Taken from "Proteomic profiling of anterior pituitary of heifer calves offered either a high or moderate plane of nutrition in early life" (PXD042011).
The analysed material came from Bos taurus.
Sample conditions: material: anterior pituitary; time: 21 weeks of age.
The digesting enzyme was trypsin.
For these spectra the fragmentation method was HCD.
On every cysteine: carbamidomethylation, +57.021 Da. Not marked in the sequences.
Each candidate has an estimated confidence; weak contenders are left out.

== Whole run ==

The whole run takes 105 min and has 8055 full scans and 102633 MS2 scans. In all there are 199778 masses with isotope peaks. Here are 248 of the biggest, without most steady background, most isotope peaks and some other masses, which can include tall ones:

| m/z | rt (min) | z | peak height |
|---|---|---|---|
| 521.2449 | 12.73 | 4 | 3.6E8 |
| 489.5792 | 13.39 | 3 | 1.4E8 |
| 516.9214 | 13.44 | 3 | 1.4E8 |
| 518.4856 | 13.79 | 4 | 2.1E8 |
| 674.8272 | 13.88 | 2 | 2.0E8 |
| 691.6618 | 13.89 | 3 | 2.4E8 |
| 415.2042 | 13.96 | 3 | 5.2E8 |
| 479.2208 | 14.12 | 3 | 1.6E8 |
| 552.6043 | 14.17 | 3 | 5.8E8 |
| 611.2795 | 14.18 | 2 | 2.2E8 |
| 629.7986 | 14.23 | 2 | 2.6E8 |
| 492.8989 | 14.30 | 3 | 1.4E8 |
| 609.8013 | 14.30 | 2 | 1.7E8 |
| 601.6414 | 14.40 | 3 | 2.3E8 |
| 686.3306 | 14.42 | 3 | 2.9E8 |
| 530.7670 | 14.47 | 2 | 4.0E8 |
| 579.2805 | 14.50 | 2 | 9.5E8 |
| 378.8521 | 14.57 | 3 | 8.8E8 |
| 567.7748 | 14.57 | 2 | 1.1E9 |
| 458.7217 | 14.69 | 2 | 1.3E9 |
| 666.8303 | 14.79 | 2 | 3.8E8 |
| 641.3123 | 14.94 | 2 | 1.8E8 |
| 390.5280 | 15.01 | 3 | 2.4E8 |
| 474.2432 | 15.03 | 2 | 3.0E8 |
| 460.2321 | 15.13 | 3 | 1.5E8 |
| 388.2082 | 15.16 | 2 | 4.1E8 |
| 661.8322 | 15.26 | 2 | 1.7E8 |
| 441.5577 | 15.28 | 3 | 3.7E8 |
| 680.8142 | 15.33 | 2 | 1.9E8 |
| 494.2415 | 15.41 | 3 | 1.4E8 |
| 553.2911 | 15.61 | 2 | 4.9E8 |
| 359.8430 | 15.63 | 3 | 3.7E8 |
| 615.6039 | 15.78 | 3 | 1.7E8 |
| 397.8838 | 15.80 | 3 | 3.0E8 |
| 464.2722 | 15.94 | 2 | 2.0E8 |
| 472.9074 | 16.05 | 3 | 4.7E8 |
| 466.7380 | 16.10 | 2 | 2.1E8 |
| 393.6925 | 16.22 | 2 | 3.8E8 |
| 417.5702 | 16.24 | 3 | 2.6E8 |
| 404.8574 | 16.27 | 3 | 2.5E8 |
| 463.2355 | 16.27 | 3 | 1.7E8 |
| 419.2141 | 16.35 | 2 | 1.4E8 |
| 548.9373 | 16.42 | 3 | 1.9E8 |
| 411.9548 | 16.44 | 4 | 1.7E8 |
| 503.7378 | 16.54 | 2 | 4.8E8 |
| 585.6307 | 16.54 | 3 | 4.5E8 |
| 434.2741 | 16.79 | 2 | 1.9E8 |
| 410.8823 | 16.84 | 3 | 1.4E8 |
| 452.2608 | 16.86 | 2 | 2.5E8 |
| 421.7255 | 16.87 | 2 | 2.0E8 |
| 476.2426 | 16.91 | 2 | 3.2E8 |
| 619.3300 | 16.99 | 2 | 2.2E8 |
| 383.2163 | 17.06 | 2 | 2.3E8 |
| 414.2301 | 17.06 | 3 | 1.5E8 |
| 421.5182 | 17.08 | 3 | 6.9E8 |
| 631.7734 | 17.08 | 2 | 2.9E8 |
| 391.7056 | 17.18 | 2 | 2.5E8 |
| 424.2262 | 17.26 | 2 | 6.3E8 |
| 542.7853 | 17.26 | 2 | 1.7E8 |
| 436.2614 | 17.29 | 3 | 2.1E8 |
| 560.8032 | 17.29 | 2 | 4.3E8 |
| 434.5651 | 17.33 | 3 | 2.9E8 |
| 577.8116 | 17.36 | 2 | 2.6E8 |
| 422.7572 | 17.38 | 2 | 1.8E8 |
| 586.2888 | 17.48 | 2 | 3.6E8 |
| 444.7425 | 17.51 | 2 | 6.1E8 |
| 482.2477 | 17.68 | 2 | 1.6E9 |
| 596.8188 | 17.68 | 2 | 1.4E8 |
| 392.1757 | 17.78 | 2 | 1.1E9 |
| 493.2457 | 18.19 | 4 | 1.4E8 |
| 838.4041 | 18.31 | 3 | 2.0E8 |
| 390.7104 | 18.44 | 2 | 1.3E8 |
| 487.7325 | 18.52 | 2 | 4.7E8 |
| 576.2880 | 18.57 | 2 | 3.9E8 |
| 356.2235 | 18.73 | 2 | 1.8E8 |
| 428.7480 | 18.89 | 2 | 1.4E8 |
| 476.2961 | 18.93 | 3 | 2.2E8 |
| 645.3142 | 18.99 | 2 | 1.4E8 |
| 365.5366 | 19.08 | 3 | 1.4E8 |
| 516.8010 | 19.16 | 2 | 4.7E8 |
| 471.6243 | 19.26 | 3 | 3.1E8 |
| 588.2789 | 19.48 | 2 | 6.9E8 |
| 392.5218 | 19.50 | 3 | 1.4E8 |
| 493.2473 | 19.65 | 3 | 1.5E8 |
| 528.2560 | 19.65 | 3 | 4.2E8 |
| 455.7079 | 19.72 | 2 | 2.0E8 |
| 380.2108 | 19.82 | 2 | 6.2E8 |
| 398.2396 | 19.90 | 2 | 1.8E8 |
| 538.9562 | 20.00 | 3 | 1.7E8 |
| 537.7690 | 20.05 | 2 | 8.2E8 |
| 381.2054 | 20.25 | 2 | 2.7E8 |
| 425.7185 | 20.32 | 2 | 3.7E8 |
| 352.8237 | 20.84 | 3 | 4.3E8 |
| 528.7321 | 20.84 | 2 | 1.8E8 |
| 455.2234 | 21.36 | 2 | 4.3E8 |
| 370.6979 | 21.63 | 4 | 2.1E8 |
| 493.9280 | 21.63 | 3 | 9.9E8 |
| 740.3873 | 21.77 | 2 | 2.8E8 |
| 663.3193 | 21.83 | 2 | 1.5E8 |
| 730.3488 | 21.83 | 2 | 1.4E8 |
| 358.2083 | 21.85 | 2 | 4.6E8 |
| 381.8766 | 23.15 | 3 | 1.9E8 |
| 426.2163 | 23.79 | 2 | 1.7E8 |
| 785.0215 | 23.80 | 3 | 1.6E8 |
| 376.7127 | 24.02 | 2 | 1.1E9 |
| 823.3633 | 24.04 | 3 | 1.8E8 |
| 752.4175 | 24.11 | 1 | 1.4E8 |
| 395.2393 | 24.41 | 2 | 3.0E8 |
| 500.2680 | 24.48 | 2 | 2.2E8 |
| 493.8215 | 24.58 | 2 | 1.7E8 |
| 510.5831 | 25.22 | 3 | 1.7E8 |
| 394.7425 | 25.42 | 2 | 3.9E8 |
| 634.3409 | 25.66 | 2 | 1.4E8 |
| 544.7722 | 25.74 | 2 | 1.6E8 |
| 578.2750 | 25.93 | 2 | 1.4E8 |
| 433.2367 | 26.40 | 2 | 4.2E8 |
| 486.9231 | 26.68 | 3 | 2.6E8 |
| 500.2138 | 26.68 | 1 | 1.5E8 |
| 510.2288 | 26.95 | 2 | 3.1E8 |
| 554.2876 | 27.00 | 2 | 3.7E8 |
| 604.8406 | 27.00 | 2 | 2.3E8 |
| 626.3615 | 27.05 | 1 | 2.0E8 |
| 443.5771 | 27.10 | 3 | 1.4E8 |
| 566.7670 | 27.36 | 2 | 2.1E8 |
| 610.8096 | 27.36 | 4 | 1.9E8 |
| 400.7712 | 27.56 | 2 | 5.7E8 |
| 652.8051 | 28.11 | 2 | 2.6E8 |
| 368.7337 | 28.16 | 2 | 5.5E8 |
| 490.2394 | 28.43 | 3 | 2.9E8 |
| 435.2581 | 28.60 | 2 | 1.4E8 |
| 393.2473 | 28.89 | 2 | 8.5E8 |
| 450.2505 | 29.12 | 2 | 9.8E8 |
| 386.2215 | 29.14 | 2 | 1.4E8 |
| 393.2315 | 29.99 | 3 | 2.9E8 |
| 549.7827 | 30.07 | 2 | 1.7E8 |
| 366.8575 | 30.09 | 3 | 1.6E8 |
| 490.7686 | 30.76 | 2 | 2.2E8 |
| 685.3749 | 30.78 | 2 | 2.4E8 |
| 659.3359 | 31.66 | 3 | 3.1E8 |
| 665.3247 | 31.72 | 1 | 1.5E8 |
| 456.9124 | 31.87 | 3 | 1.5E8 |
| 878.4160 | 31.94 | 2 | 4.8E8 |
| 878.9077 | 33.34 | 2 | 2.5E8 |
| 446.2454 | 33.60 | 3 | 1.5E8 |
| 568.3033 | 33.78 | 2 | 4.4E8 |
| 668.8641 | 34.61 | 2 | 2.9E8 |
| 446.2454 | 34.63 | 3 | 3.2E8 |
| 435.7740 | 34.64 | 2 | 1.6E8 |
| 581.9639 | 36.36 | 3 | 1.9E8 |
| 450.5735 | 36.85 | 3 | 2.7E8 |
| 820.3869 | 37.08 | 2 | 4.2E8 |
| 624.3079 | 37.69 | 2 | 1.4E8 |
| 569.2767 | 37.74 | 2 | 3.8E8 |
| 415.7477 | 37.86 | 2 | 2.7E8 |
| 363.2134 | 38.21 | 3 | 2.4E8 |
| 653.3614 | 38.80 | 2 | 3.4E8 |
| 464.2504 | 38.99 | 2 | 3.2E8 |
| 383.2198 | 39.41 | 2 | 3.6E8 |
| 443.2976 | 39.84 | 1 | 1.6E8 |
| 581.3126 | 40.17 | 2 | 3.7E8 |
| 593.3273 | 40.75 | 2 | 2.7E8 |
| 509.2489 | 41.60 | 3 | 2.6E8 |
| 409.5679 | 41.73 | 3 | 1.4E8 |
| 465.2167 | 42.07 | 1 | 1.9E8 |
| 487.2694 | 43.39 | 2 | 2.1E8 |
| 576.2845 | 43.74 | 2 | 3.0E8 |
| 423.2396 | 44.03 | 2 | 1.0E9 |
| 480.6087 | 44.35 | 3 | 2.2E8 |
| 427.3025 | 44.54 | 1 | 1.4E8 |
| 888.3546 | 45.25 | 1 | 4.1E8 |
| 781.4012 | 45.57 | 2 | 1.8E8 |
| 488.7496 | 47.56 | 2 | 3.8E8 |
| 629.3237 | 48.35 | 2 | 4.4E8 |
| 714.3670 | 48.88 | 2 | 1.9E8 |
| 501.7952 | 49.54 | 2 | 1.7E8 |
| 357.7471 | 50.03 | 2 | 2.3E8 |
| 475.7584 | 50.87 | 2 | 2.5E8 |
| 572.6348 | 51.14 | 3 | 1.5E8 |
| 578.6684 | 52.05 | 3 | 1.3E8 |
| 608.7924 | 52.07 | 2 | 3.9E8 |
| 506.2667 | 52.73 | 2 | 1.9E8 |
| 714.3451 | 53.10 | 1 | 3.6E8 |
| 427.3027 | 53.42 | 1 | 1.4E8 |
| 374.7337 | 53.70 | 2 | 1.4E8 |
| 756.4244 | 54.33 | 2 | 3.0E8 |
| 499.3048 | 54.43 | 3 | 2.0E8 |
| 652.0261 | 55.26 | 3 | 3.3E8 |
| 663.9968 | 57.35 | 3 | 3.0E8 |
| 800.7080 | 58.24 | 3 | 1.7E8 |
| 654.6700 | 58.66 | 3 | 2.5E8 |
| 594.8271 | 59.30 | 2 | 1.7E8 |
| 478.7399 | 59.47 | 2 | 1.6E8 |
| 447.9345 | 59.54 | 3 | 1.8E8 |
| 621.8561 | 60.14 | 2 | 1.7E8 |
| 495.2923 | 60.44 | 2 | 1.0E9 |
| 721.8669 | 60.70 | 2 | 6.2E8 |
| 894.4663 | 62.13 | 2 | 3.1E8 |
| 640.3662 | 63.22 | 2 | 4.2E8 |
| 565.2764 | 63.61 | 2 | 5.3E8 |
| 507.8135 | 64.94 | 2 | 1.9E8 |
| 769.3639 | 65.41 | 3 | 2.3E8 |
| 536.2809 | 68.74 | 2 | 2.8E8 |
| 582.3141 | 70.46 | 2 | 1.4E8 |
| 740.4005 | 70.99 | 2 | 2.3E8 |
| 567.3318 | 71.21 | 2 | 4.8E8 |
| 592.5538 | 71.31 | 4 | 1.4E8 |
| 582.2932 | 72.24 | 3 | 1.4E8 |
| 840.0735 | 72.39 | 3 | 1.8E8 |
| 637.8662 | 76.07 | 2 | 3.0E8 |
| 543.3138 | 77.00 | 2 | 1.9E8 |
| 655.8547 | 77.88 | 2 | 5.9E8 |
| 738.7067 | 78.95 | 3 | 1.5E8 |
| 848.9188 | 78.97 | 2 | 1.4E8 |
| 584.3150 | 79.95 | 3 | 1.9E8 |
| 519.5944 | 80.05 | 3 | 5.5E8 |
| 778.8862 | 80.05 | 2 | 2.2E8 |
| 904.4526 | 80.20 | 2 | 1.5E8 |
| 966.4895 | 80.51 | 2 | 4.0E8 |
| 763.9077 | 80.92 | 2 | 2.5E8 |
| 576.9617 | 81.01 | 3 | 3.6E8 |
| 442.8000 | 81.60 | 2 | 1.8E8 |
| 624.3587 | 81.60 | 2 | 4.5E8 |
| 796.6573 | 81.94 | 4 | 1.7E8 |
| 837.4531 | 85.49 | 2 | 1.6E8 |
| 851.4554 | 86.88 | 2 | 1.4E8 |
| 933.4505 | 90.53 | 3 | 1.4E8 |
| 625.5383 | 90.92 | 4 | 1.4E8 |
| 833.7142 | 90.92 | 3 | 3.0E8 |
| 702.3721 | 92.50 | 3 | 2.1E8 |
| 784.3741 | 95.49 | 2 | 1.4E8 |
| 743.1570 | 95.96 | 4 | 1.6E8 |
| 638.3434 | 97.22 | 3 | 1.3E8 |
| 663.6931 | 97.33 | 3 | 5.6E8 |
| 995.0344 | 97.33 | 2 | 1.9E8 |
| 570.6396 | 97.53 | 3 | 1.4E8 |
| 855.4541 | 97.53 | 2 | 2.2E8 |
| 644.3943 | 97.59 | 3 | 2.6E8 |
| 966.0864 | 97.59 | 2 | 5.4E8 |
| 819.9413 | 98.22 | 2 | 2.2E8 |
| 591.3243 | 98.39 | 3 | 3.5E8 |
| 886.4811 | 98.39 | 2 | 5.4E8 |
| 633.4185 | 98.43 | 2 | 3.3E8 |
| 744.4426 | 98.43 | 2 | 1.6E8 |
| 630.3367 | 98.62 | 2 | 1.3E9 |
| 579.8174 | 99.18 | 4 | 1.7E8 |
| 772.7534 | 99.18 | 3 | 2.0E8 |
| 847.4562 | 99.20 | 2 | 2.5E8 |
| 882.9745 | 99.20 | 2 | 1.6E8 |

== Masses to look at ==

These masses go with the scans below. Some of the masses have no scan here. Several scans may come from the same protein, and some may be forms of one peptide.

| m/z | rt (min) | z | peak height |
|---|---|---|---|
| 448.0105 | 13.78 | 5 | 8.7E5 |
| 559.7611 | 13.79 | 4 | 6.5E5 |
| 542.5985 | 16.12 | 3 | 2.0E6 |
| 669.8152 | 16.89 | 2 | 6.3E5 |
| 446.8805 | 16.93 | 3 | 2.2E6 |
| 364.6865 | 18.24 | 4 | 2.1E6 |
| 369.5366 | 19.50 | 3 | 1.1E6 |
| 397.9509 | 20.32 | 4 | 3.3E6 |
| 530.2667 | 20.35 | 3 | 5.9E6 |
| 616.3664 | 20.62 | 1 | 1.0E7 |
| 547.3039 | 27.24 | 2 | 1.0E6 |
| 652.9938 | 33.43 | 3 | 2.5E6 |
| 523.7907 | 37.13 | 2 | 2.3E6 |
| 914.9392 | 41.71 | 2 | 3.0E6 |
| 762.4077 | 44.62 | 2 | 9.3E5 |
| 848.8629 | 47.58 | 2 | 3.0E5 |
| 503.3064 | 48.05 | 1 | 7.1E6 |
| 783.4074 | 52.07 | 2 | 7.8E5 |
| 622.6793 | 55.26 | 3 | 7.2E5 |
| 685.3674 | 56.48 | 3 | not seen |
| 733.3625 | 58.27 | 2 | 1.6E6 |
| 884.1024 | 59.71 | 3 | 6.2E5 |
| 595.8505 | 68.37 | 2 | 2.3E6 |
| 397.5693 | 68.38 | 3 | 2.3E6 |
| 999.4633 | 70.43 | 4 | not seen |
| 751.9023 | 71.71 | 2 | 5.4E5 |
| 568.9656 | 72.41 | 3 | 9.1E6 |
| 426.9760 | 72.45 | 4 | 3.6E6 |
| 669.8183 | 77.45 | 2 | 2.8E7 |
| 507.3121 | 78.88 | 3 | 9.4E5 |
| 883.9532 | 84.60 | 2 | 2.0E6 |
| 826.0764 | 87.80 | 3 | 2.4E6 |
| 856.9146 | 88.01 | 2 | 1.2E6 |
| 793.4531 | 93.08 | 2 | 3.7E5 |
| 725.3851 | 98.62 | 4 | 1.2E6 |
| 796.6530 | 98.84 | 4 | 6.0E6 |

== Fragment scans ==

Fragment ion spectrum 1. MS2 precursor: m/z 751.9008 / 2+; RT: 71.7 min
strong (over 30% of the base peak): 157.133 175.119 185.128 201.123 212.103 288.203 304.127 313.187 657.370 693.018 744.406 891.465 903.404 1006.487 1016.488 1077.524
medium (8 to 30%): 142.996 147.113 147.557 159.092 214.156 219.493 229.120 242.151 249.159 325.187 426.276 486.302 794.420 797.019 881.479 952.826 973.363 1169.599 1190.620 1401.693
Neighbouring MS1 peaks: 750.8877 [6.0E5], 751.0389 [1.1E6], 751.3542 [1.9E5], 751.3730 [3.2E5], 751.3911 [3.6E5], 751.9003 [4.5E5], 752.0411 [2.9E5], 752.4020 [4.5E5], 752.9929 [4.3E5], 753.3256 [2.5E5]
Peaks accounted for: 313.187 (b3) | 1077.524 (y10) | 1006.487 (y9) | 185.128 (b2) | 157.133 (a2) | 175.119 (y1) | 744.406 (y7) | 657.370 (y6) | 212.103 (int NP) | 891.465 (y8) | 1190.620 (y11) | 325.187 (int NPL) | 486.302 (y4) | 242.151 (int LQ) | 214.156 (int LQ-CO) | 426.276 (b4)
Leading candidate: ALQIADFSGNPLTR [99%]

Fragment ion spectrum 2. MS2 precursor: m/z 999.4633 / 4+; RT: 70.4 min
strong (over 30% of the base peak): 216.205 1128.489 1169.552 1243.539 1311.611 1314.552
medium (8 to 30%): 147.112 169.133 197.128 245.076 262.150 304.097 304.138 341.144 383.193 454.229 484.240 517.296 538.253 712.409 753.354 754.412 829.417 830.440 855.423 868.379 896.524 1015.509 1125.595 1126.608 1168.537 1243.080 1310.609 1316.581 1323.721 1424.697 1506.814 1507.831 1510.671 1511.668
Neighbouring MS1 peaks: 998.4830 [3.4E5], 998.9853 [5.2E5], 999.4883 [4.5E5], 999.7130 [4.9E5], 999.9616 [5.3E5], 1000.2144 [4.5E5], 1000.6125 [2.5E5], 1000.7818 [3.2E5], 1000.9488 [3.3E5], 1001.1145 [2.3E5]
Peaks accounted for: 1128.489 (y9) | 1169.552 (b21-H2O++) | 1243.539 (y10) | 1314.552 (y11) | 896.524 (b9) | 753.354 (y6) | 538.253 (y4) | 383.193 (int PVAD) | 1511.668 (y13 isotope) | 1510.671 (y13) | 517.296 (b10++) | 868.379 (y7) | 262.150 (y2) | 712.409 (b7) | 1243.080 (b22++)
Leading candidate: RITAAQALAHAYFAQYHDPDDEPVADPYDQSFESR [90%]

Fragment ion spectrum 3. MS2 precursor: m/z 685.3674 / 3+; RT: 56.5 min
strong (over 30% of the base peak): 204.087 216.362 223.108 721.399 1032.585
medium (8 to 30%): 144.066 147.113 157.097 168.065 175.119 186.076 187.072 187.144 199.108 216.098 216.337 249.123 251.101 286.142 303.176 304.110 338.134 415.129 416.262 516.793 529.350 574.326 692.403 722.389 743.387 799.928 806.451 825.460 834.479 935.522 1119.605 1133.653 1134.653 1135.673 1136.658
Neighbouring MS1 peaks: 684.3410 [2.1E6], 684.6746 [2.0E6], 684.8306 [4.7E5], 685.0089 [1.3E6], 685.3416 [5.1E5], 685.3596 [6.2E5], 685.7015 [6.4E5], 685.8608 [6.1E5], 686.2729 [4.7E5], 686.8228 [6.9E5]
Peaks accounted for: 157.097 (b2) | 743.387 (y13++) | 147.113 (y1) | 286.142 (b3) | 799.928 (y14++)
Leading candidate: GVEGLIDIENPNRVAQTTK [90%]
Probably mixed in: SYSPTLFAQTVR (2+, m/z 685.36): 175.119 (y1) | 251.101 (b2) | 338.134 (b3) | 574.326 (y5) | 721.399 (y6) | 834.479 (y7) | 1032.585 (y9)

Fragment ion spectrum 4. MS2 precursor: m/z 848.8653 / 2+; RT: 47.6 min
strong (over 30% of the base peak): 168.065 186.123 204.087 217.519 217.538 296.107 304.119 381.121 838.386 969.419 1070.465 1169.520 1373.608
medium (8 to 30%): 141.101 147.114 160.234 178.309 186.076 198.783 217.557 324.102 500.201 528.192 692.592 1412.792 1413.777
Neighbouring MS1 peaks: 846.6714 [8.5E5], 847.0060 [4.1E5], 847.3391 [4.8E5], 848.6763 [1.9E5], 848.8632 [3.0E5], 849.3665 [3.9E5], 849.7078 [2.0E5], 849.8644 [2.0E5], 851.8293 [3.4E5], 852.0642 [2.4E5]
Peaks accounted for: 296.107 (a2) | 381.121 (b3) | 1070.465 (y10) | 1373.608 (y13) | 1169.520 (y11) | 838.386 (y8) | 969.419 (y9) | 528.192 (b4) | 324.102 (b2) | 147.114 (y1)
Leading candidate: CYGFVTMSTSDEATK [99%]

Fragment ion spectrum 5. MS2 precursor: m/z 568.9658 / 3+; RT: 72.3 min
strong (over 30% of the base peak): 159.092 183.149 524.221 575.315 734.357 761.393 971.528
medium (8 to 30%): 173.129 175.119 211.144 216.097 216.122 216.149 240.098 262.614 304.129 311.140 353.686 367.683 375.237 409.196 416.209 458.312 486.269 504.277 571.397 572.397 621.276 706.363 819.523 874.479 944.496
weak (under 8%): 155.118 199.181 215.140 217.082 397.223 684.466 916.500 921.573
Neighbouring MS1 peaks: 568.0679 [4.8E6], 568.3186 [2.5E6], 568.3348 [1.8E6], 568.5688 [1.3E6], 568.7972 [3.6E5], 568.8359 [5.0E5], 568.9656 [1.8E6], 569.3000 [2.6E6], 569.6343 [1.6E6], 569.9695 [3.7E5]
Peaks accounted for: 761.393 (y6) | 734.357 (b6) | 524.221 (b4) | 575.315 (y5) | 971.528 (y8) | 183.149 (int PL-CO) | 159.092 (immonium W) | 874.479 (y7) | 706.363 (a6) | 211.144 (int PL) | 175.119 (y1) | 504.277 (y4) | 621.276 (b5) | 375.237 (y3) | 944.496 (b8) | 367.683 (b6++) | 416.209 (b7++) | 311.140 (b5++) | 409.196 (b3) | 486.269 (y8++) | 262.614 (b4++) | 397.223 (int PLW) | 916.500 (a8)
Leading candidate: DRHDPLPLWAELSR [99%]

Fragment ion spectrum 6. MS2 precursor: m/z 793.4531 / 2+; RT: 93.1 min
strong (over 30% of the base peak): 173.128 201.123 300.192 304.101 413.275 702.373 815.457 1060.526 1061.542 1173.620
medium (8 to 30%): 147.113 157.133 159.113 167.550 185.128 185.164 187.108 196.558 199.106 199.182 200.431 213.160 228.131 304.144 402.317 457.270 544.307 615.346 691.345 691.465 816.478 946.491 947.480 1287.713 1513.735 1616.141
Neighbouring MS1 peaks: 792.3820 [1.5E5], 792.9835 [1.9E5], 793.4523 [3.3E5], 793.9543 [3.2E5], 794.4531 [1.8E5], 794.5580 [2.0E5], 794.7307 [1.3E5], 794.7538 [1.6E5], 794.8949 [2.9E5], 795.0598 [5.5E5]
Peaks accounted for: 300.192 (b3) | 201.123 (b2) | 173.128 (a2) | 1173.620 (y12) | 1060.526 (y11) | 413.275 (b4) | 702.373 (y8) | 815.457 (y9) | 147.113 (y1) | 946.491 (y10) | 457.270 (y5) | 544.307 (y6) | 185.164 (int LV-CO) | 213.160 (int LV) | 228.131 (int LN) | 615.346 (y7)
Leading candidate: SLVILNMISASGGPVK [99%]

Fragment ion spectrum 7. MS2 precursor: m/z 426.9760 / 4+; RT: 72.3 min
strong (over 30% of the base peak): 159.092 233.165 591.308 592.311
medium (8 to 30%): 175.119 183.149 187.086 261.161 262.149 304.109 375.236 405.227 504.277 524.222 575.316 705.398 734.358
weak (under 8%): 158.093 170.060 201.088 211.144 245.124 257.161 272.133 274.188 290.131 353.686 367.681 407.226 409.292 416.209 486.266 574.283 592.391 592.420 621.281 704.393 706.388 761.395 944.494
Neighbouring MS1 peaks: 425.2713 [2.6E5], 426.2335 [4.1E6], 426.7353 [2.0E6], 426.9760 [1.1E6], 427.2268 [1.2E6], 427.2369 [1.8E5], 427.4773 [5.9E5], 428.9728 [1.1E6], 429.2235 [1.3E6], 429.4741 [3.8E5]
The same neutral mass as scan 5, in a different charge state and at about the same time. Shared peaks include that scan's b7++, b8, y1, y3, y4, y5, y6 and y8++.
Peaks accounted for: 159.092 (immonium W) | 734.358 (b6) | 575.316 (y5) | 504.277 (y4) | 375.236 (y3) | 175.119 (y1) | 183.149 (int PL-CO) | 262.149 (y2) | 524.222 (b4) | 944.494 (b8) | 211.144 (int PL) | 486.266 (y8++) | 245.124 (y2-NH3) | 416.209 (b7++) | 367.681 (b6++) | 158.093 (y1-NH3) | 201.088 (int AE) | 621.281 (b5) | 761.395 (y6) | 272.133 (b2)
Leading candidate: DRHDPLPLWAELSR [99%]

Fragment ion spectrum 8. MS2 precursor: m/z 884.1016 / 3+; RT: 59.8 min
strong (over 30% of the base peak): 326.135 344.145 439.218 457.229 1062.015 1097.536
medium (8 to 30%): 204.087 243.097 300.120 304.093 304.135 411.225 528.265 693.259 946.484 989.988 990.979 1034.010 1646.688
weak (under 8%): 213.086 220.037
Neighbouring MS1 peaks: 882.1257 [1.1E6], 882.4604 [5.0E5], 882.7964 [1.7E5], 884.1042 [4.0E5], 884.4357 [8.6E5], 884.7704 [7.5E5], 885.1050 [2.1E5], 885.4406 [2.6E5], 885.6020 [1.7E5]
Peaks accounted for: 439.218 (b4-H2O) | 326.135 (b3-H2O) | 344.145 (b3) | 457.229 (b4) | 1062.015 (y23++) | 1097.536 (y24++) | 528.265 (b5) | 243.097 (b2) | 989.988 (y21++) | 946.484 (y20++)
Leading candidate: [Acetyl]-AETLAGSSDSGSGTAAVVSGVSEVGTRR [60%]; else other [40%]

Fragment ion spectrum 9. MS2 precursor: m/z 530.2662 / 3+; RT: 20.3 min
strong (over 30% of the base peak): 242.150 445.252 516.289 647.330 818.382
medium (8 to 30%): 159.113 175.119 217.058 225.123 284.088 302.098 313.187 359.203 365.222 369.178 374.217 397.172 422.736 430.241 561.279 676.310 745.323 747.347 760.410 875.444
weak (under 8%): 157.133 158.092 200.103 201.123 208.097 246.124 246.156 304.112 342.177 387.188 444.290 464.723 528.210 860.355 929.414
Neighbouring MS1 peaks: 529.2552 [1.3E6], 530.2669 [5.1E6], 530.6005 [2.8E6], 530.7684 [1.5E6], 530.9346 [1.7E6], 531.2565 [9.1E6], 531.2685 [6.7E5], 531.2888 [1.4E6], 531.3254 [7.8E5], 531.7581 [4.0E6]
Peaks accounted for: 175.119 (y1) | 422.736 (y7++) | 745.323 (b6) | 365.222 (y6++) | 246.124 (a2) | 158.092 (y1-NH3) | 860.355 (b7) | 444.290 (y4)
Leading candidate: SWRGEEDRELVGR [90%]
Probably mixed in: EGDLMAAQAR (2+, m/z 531.26): 246.156 (y2) | 302.098 (b3) | 374.217 (y3) | 445.252 (y4) | 516.289 (y5) | 647.330 (y6) | 760.410 (y7) | 875.444 (y8)

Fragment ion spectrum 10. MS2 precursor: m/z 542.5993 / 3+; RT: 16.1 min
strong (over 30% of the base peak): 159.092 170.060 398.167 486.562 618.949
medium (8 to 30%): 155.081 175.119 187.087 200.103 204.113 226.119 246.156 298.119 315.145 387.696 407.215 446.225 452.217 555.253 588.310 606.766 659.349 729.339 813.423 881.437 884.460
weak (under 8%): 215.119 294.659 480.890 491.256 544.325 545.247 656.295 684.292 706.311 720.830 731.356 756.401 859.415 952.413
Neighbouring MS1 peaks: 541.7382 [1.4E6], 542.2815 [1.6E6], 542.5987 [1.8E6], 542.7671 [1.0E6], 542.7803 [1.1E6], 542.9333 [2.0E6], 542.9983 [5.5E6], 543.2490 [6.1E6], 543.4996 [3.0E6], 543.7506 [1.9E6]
Peaks accounted for: 588.310 (y6) | 659.349 (y7) | 175.119 (y1) | 491.256 (y5) | 294.659 (y6++)
Leading candidate: NNIHCNTIAPTAGSR [90%]

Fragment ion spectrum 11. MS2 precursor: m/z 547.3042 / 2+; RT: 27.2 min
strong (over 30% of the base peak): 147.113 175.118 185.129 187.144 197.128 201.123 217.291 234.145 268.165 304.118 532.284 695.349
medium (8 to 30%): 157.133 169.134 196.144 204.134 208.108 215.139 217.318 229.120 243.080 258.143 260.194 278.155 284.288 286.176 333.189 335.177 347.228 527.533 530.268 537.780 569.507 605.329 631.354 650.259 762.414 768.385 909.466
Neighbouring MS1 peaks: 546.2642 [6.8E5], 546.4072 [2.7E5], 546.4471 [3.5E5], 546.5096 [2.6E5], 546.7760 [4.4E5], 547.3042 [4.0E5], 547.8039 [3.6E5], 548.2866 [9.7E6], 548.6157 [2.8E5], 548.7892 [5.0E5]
Peaks accounted for: 695.349 (y6) | 175.118 (y1) | 185.129 (b2) | 532.284 (y5) | 268.165 (b3-H2O) | 157.133 (a2) | 286.176 (b3)
Leading candidate: LATIYAAQSR [99%]

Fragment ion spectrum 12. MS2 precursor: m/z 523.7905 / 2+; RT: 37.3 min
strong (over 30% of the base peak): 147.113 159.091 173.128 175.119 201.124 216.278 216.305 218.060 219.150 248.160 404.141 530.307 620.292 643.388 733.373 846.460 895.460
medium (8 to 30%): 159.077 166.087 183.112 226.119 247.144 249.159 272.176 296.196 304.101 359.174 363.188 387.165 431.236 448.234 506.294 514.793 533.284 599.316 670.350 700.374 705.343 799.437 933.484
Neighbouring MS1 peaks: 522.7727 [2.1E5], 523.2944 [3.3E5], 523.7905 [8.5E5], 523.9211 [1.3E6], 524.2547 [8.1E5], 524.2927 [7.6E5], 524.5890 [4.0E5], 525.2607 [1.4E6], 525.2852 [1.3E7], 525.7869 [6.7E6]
Peaks accounted for: 173.128 (a2) | 201.124 (b2) | 733.373 (y6) | 620.292 (y5) | 147.113 (y1) | 846.460 (y7) | 933.484 (y8) | 183.112 (b2-H2O) | 363.188 (y3) | 296.196 (b3-H2O)
Leading candidate: LSLLEQESK [99%]

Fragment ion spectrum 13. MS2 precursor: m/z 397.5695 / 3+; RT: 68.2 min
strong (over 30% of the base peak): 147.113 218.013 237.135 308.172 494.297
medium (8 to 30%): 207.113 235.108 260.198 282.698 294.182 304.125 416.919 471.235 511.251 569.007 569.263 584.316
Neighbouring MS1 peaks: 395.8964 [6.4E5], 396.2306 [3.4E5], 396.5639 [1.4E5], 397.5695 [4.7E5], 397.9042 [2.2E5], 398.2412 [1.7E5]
Peaks accounted for: 494.297 (y4) | 147.113 (y1) | 308.172 (b3) | 237.135 (b2) | 471.235 (b4) | 584.316 (b5) | 235.108 (int AY) | 260.198 (y2) | 207.113 (int AY-CO)
Leading candidate: VHAYIISFLK [99%]

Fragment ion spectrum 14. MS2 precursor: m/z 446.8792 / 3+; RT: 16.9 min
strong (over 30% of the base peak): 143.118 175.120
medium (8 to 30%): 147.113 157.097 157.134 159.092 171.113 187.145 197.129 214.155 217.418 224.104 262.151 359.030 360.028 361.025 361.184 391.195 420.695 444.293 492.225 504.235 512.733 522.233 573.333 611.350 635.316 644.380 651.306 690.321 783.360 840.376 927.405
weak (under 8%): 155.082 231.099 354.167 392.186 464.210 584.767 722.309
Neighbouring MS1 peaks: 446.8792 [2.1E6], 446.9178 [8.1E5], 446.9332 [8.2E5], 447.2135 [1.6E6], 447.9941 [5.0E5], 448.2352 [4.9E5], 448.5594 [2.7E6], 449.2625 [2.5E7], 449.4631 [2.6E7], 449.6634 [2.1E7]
Peaks accounted for: 143.118 (a2) | 175.120 (y1) | 171.113 (b2) | 783.360 (y7) | 635.316 (b8-H2O) | 492.225 (y4) | 927.405 (y9) | 840.376 (y8) | 512.733 (y10++) | 420.695 (y8++) | 361.184 (y3) | 464.210 (y9++) | 584.767 (y12++) | 155.082 (int GP) | 392.186 (y7++)
Leading candidate: GLSGPSGPGHMADR [99%]

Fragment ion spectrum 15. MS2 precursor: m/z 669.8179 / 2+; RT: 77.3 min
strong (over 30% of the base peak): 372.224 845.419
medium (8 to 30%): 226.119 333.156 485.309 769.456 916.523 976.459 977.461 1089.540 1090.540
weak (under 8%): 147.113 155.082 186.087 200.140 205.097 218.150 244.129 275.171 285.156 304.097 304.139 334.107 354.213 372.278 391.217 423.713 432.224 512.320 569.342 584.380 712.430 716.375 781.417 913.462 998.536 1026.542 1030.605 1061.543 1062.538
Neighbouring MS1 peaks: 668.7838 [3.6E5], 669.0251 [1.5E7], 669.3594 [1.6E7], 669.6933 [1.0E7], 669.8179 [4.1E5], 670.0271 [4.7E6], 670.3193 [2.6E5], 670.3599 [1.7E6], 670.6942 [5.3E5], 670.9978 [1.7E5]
Peaks accounted for: 275.171 (y2) | 1062.538 (y10 isotope) | 147.113 (y1) | 334.107 (b3) | 1061.543 (y10)
Leading candidate: M[Oxidation]EGLTLSDAEQK via the M+1 peak [60%]; else other [40%]

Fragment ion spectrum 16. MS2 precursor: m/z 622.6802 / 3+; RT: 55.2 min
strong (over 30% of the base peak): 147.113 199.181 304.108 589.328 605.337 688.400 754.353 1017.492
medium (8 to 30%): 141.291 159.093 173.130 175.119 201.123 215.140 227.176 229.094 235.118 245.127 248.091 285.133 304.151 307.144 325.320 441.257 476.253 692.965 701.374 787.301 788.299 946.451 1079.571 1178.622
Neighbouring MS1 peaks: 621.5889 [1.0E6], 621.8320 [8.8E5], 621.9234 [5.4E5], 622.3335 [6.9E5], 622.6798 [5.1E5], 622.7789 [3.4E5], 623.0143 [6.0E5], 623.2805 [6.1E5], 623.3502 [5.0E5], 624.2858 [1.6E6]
Peaks accounted for: no ion series assigned
Leading candidate: no confident match

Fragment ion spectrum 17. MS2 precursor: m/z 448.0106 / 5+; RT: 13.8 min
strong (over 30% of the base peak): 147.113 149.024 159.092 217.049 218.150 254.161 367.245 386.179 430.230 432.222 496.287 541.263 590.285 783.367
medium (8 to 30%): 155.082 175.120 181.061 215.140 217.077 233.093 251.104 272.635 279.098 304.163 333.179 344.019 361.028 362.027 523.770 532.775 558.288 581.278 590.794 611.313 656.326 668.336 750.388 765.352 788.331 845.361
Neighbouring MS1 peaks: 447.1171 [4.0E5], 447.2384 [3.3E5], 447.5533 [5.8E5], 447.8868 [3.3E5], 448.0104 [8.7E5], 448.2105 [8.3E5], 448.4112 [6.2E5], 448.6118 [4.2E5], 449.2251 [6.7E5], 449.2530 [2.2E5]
Peaks accounted for: 432.222 (y3) | 386.179 (b4) | 159.092 (immonium W) | 175.120 (y1) | 304.163 (y2) | 788.331 (b7) | 656.326 (y10++)
Leading candidate: GGRDWSEHSQRLEEHQER [90%]

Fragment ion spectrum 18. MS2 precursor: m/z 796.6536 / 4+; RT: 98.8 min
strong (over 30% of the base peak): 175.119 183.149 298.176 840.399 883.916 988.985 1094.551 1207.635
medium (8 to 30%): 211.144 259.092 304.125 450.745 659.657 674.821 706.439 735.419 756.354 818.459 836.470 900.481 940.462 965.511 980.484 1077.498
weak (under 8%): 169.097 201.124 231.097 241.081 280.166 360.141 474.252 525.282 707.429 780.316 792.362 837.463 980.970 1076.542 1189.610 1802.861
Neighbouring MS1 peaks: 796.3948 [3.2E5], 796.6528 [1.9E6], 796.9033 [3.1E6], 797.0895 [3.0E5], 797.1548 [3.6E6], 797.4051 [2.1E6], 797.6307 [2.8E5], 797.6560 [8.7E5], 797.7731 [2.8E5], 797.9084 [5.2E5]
Peaks accounted for: 988.985 (y17++) | 1094.551 (b10) | 840.399 (y14++) | 883.916 (y15++) | 1207.635 (b11) | 175.119 (y1) | 183.149 (a2) | 298.176 (int PLS) | 211.144 (b2) | 965.511 (b9) | 735.419 (b7) | 900.481 (y7) | 940.462 (y16++) | 818.459 (b8-H2O) | 836.470 (b8) | 756.354 (y12++) | 259.092 (int EE) | 659.657 (y17+++) | 674.821 (y11++) | 450.745 (y7++) | 360.141 (int TEE) | 525.282 (b5) | 201.124 (int LS) | 241.081 (int EE-H2O) | 707.429 (a7) | 1076.542 (b10-H2O) | 280.166 (int PLS-H2O) | 231.097 (int TE) | 169.097 (int PA)
Leading candidate: LPWAGPLTEELPLSPAYFGEDGIFRHDR [95%]; else PLWAGPLTEELPLSPAYFGEDGIFRHDR [5%]
Two adjacent residues could be the other way round.

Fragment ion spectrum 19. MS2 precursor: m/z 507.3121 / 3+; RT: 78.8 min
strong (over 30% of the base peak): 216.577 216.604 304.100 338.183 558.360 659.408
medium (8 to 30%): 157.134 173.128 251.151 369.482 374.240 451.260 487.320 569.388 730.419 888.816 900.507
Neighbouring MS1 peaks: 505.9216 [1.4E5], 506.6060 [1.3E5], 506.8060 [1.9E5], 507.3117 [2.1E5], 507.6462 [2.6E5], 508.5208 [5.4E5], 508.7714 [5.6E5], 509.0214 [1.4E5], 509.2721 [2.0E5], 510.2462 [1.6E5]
Peaks accounted for: 659.408 (y6) | 558.360 (y5) | 338.183 (b3) | 451.260 (b4) | 487.320 (y4) | 173.128 (a2) | 730.419 (b7-H2O) | 251.151 (int HL) | 374.240 (y3)
Leading candidate: LSHLPLSLTALNLK [90%]

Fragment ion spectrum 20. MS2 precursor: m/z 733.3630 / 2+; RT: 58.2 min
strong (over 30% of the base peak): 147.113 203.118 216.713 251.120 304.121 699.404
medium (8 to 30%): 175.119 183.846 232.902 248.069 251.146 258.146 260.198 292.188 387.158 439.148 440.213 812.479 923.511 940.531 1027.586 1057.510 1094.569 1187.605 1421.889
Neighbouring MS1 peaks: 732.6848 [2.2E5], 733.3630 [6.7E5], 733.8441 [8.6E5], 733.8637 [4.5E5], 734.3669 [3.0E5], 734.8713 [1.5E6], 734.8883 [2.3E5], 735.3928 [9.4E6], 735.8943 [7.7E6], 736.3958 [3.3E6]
Peaks accounted for: 699.404 (y6) | 147.113 (y1) | 251.120 (a2) | 1187.605 (y10) | 1027.586 (y9) | 260.198 (y2) | 812.479 (y7) | 439.148 (b3) | 440.213 (int PNEV) | 923.511 (y8-NH3) | 940.531 (y8) | 248.069 (int CS)
Leading candidate: FMCSQLPNEVLK [99%]

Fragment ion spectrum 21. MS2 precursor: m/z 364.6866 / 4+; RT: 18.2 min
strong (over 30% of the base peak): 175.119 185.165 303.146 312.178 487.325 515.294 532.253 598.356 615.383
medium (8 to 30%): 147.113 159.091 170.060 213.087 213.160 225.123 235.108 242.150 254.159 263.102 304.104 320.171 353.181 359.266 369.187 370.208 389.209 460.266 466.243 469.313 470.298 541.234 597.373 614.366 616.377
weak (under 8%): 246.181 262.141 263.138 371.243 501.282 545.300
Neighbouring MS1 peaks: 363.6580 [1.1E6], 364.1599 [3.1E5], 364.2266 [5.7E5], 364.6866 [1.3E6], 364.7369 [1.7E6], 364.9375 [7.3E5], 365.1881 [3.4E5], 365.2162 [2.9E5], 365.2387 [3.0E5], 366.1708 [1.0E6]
Peaks accounted for: 312.178 (y2) | 175.119 (y1) | 303.146 (b2-NH3) | 532.253 (b4) | 466.243 (int PRPD) | 389.209 (y6++) | 320.171 (b2) | 369.187 (int RPD)
Leading candidate: YRPDFPRPDHR [99%]

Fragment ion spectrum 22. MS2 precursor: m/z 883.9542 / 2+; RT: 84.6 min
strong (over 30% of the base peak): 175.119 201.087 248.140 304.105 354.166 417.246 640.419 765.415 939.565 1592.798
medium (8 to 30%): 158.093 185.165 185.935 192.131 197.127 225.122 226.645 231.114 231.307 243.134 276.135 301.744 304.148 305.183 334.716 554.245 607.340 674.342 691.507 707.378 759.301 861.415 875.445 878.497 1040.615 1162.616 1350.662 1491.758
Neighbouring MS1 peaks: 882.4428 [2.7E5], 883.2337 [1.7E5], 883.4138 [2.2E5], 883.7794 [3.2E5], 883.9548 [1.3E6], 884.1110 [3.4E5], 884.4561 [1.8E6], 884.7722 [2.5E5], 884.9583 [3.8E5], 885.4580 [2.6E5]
Peaks accounted for: 175.119 (y1) | 1592.798 (b14) | 417.246 (y3) | 354.166 (b3) | 875.445 (parent-NH3++) | 554.245 (b5) | 1350.662 (b12) | 707.378 (y12++) | 607.340 (y10++) | 674.342 (y5) | 158.093 (y1-NH3) | 197.127 (a2) | 225.122 (b2)
Leading candidate: [Gln->pyro-Glu]-QLEAEAQALRQELER [90%]

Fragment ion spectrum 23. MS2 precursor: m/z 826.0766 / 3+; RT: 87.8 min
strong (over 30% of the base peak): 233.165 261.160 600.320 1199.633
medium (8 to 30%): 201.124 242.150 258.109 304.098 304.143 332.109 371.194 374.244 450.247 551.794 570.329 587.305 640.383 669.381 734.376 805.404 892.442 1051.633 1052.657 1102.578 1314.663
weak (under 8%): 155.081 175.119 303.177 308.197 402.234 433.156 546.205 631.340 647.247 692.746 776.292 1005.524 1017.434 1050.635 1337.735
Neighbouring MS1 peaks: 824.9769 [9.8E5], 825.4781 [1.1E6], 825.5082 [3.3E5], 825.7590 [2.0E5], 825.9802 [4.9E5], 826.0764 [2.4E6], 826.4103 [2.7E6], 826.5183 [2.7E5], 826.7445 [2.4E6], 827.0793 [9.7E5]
Peaks accounted for: 600.320 (y10++) | 1199.633 (y10) | 261.160 (b2) | 233.165 (a2) | 242.150 (int LQ) | 1102.578 (y9) | 892.442 (y7) | 587.305 (y4) | 734.376 (y5) | 1314.663 (y11) | 450.247 (y3) | 374.244 (b3) | 201.124 (int LS) | 805.404 (y6) | 371.194 (int LQE) | 551.794 (y9++) | 258.109 (int QE) | 332.109 (int SED) | 175.119 (y1) | 433.156 (int TSED) | 631.340 (b5) | 1005.524 (y8) | 303.177 (y2) | 308.197 (int PPL)
Leading candidate: FLLQETSEDVDPPLSAFHFQR [99%]

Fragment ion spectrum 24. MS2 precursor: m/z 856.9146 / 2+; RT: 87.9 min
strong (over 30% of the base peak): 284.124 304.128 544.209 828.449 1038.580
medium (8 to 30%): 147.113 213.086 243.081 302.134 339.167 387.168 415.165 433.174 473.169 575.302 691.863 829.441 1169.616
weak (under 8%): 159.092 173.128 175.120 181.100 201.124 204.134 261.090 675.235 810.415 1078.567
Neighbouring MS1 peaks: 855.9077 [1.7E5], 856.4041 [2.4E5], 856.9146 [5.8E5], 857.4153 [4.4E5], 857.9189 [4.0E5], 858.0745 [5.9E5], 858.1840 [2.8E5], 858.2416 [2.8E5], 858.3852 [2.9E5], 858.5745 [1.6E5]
Peaks accounted for: 1038.580 (y10) | 284.124 (int PDA) | 828.449 (y8) | 544.209 (b5) | 213.086 (int PD) | 473.169 (b4) | 415.165 (int MPDA) | 1169.616 (y11) | 147.113 (y1) | 243.081 (b2-H2O) | 575.302 (y5) | 261.090 (b2)
Leading candidate: [Acetyl]-SMPDAMPLPGVGEELK [90%]

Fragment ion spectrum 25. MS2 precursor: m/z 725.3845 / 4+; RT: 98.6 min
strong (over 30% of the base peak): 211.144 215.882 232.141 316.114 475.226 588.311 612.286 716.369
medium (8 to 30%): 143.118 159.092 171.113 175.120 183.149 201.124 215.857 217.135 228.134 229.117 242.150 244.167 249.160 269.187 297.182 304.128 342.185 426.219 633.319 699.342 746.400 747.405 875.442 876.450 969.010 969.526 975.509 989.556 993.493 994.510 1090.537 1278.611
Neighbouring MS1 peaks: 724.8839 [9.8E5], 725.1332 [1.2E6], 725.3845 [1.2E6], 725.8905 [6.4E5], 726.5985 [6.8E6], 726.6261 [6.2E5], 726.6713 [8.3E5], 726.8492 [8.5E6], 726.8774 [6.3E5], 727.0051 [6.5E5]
Peaks accounted for: 475.226 (y5) | 232.141 (y2) | 588.311 (y6) | 716.369 (y7) | 875.442 (b17-NH3++) | 242.150 (int GIA) | 175.120 (y1) | 969.010 (b19++) | 699.342 (y7-NH3)
Leading candidate: SQPHDNIIISPHGIASVLGMLQLGADGR via the M+2 peak [60%]; else other [40%]

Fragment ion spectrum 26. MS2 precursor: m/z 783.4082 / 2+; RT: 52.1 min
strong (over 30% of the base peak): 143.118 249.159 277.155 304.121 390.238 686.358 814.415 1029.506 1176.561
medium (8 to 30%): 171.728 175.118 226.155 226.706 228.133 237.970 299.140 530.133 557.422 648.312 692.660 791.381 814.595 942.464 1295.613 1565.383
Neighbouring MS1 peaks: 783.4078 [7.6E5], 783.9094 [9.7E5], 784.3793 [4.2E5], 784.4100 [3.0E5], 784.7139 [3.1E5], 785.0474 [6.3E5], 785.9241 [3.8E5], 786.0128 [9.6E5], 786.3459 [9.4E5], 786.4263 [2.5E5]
Peaks accounted for: 686.358 (y6) | 277.155 (b2) | 249.159 (a2) | 1029.506 (y9) | 1176.561 (y10) | 814.415 (y7) | 390.238 (b3) | 175.118 (y1) | 942.464 (y8)
Leading candidate: YLLFSQQPSQAQR [99%]

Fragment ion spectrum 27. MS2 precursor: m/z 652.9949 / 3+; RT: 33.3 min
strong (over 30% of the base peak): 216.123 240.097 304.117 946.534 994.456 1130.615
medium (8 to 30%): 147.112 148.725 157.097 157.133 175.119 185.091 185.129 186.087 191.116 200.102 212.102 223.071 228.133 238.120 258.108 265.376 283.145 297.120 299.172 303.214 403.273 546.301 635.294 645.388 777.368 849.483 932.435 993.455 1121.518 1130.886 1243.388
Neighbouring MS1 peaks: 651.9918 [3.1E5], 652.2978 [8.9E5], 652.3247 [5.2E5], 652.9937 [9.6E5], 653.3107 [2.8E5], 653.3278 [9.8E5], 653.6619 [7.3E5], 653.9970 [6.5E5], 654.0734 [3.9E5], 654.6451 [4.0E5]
Peaks accounted for: 946.534 (y8) | 240.097 (b2-H2O) | 1130.615 (y10) | 258.108 (b2) | 147.112 (y1) | 849.483 (y7) | 297.120 (b3-H2O) | 645.388 (y5) | 403.273 (y3)
Leading candidate: EQGPTGQEPSPGFLEQKK [90%]

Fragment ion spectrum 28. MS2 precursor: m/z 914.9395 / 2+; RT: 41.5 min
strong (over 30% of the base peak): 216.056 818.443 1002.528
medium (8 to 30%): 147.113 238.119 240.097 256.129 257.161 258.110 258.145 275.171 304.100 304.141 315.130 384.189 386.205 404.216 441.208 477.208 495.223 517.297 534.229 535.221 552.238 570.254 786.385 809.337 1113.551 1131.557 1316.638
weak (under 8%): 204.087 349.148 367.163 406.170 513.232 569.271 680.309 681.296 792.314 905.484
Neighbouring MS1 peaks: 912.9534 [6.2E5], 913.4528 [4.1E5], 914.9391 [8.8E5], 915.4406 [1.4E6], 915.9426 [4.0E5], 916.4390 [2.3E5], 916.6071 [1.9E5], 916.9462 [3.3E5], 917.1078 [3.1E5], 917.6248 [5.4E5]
Compared with scan 27, the neutral mass is about 128.10 Da lighter. Shared peaks include that scan's b2 and y1. Moved by the same mass: scan 27's y3 to 275.171 (y2 here), y5 to 517.297 (y4 here), y8 to 818.443 (y7 here), y10 to 1002.528 (y9 here).
Peaks accounted for: 1002.528 (y9) | 818.443 (y7) | 517.297 (y4) | 1131.557 (y10) | 258.145 (y2-NH3) | 570.254 (b6) | 1316.638 (y12) | 275.171 (y2) | 240.097 (b2-H2O) | 809.337 (b8-H2O) | 386.205 (y3-H2O) | 404.216 (y3) | 147.113 (y1) | 256.129 (int GPT) | 552.238 (b6-H2O) | 495.223 (b5-H2O) | 1113.551 (y10-H2O) | 258.110 (b2) | 786.385 (y15++) | 238.119 (int GPT-H2O) | 257.161 (y2-H2O) | 315.130 (b3) | 384.189 (int QGPT) | 680.309 (b7-H2O) | 513.232 (b5) | 681.296 (b7-NH3) | 905.484 (y8)
Leading candidate: EQGPTGQEPSPGFLEQK [99%]

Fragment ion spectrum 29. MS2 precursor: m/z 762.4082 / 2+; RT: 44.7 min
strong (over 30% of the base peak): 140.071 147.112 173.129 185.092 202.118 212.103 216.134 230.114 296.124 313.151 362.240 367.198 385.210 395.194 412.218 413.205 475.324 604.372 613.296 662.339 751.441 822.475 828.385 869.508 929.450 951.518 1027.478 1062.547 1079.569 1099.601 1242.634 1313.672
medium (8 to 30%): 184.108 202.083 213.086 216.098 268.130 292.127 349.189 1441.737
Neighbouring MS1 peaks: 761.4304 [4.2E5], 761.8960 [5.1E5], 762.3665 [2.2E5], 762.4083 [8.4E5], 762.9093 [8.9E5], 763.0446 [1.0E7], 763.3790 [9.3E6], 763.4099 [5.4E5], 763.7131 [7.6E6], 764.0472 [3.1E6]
Peaks accounted for: 147.112 (y1) | 869.508 (y9) | 1099.601 (y11)
Leading candidate: AGGPAATEPLLAAGEAK [60%]; else other [40%]
Probably mixed in: QTTVSNSQQAYQEAFEISKK (3+, m/z 763.05): 230.114 (b2) | 362.240 (y3) | 475.324 (y4) | 822.475 (y7) | 951.518 (y8) | 1079.569 (y9) | 1242.634 (y10) | 1313.672 (y11) | 1441.737 (y12)

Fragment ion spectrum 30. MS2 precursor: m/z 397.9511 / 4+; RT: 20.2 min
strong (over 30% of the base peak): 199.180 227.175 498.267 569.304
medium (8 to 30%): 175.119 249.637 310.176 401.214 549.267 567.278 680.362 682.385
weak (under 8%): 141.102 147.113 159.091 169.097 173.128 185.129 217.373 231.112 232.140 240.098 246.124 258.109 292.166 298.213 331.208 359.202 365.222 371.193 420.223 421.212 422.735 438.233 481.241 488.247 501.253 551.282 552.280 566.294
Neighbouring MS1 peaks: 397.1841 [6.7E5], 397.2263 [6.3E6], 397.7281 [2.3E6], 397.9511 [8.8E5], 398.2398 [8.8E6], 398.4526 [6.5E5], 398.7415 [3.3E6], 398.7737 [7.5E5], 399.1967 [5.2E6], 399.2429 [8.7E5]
Same neutral mass as scan 9, in a different charge state and at about the same time. Shared peaks include scan 9's y1, y6++ and y7++.
Peaks accounted for: 175.119 (y1) | 501.253 (y12+++) | 232.140 (y2) | 246.124 (a2) | 331.208 (y3) | 365.222 (y6++) | 422.735 (y7++) | 159.091 (immonium W)
Leading candidate: SWRGEEDRELVGR [90%]
Probably mixed in: IIAPPER (2+, m/z 398.24): 227.175 (b2) | 298.213 (b3) | 401.214 (y3) | 498.267 (y4) | 569.304 (y5) | 682.385 (y6)

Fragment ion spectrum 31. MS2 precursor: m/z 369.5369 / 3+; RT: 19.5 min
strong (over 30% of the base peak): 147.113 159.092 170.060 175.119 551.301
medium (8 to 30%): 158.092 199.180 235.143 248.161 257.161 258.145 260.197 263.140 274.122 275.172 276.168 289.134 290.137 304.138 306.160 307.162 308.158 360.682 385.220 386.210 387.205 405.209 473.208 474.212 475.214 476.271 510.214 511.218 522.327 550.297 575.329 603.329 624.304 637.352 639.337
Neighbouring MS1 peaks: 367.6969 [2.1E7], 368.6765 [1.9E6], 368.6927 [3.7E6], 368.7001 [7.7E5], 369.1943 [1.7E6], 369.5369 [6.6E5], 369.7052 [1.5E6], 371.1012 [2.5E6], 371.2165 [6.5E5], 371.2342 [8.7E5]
Peaks accounted for: 175.119 (y1) | 276.168 (y2) | 405.209 (y3) | 603.329 (b5) | 387.205 (y3-H2O) | 158.092 (y1-NH3) | 575.329 (a5)
Leading candidate: FLRDAVETR [98%]

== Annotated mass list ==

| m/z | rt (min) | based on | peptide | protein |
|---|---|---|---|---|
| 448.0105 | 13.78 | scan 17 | GGRDWSEHSQRLEEHQER | SAFB2 |
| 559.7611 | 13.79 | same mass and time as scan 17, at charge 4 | GGRDWSEHSQRLEEHQER | SAFB2 |
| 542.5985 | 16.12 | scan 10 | NNIHCNTIAPTAGSR | HSD17B4 |
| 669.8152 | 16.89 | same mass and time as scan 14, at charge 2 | GLSGPSGPGHMADR | SAFB2 |
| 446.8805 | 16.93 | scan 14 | GLSGPSGPGHMADR | SAFB2 |
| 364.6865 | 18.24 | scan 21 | YRPDFPRPDHR | SAFB2 |
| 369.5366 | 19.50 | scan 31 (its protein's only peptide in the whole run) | FLRDAVETR | COQ9 (rests on one peptide) |
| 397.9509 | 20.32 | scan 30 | SWRGEEDRELVGR | PBXIP1 |
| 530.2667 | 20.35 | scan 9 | SWRGEEDRELVGR | PBXIP1 |
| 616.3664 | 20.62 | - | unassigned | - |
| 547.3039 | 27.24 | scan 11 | LATIYAAQSR | TTC19 |
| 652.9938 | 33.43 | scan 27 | EQGPTGQEPSPGFLEQKK | PBXIP1 |
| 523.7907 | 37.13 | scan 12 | LSLLEQESK | LAMC3 |
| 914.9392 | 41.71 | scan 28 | EQGPTGQEPSPGFLEQK | PBXIP1 |
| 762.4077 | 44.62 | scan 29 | AGGPAATEPLLAAGEAK (uncertain) | SFT2D3, if the peptide is right |
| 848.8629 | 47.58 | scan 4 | CYGFVTMSTSDEATK | SAFB2 |
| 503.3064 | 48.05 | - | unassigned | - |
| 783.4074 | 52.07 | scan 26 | YLLFSQQPSQAQR | TTC19 |
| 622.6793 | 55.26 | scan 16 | unassigned | - |
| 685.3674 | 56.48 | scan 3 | GVEGLIDIENPNRVAQTTK | PDAP1 |
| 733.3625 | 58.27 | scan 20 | FMCSQLPNEVLK | EHD4 |
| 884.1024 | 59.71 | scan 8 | [Acetyl]-AETLAGSSDSGSGTAAVVSGVSEVGTRR (uncertain) | SAFB2, if the peptide is right |
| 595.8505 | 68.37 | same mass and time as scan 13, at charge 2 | VHAYIISFLK | EHD4 |
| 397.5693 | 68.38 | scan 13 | VHAYIISFLK | EHD4 |
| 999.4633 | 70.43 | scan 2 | RITAAQALAHAYFAQYHDPDDEPVADPYDQSFESR | MAPK14 |
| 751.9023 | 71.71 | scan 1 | ALQIADFSGNPLTR | LRRC1 |
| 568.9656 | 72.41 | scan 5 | DRHDPLPLWAELSR | PBXIP1 |
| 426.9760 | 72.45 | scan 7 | DRHDPLPLWAELSR | PBXIP1 |
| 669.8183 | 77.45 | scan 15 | M[Oxidation]EGLTLSDAEQK via the M+1 peak (uncertain) | REPS1, if the peptide is right |
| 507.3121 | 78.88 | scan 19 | LSHLPLSLTALNLK | LRRC1 |
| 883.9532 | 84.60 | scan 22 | [Gln->pyro-Glu]-QLEAEAQALRQELER | PBXIP1 |
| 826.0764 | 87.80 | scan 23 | FLLQETSEDVDPPLSAFHFQR | LAMC3 |
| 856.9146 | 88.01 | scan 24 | [Acetyl]-SMPDAMPLPGVGEELK | AHCYL1 |
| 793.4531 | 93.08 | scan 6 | SLVILNMISASGGPVK | MEAK7 |
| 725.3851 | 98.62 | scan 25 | SQPHDNIIISPHGIASVLGMLQLGADGR via the M+2 peak (uncertain) | SERPINE2, if the peptide is right |
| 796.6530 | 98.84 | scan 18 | LPWAGPLTEELPLSPAYFGEDGIFRHDR | PBXIP1 |

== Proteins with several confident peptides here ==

- Scans 1 and 19: 2 peptides of Leucine-rich repeat-containing protein 1 (LRRC1, A0A3Q1LTV0). These scans cover residues 106-119 and 370-383 of its 524 residues.
- Scans 4, 14, 17 and 21: 4 peptides of Scaffold attachment factor B2 (SAFB2, A0AAA9S1Z4). These scans cover residues 552-566, 858-868, 970-987 and 1011-1024 of its 1076 residues. Scan 8 may belong here too.
- Scans 5, 7, 9, 18, 22, 27, 28 and 30: 6 peptides of Pre-B-cell leukemia transcription factor-interacting protein 1 (PBXIP1, A6QLY7). These scans cover residues 371-403, 505-517, 567-580 and 627-654 of its 727 residues.
- Scans 11 and 26: 2 peptides of Tetratricopeptide repeat domain 19 (TTC19, A0AAA9SNM2). These scans cover residues 185-194 and 246-258 of its 375 residues.
- Scans 12 and 23: 2 peptides of Laminin subunit gamma 3 (LAMC3, F1N0T1). These scans cover residues 608-628 and 1537-1545 of its 1583 residues.
- Scans 13 and 20: 2 peptides of EH domain containing 4 (EHD4, E1BJV0). These scans cover residues 138-149 and 308-317 of its 540 residues.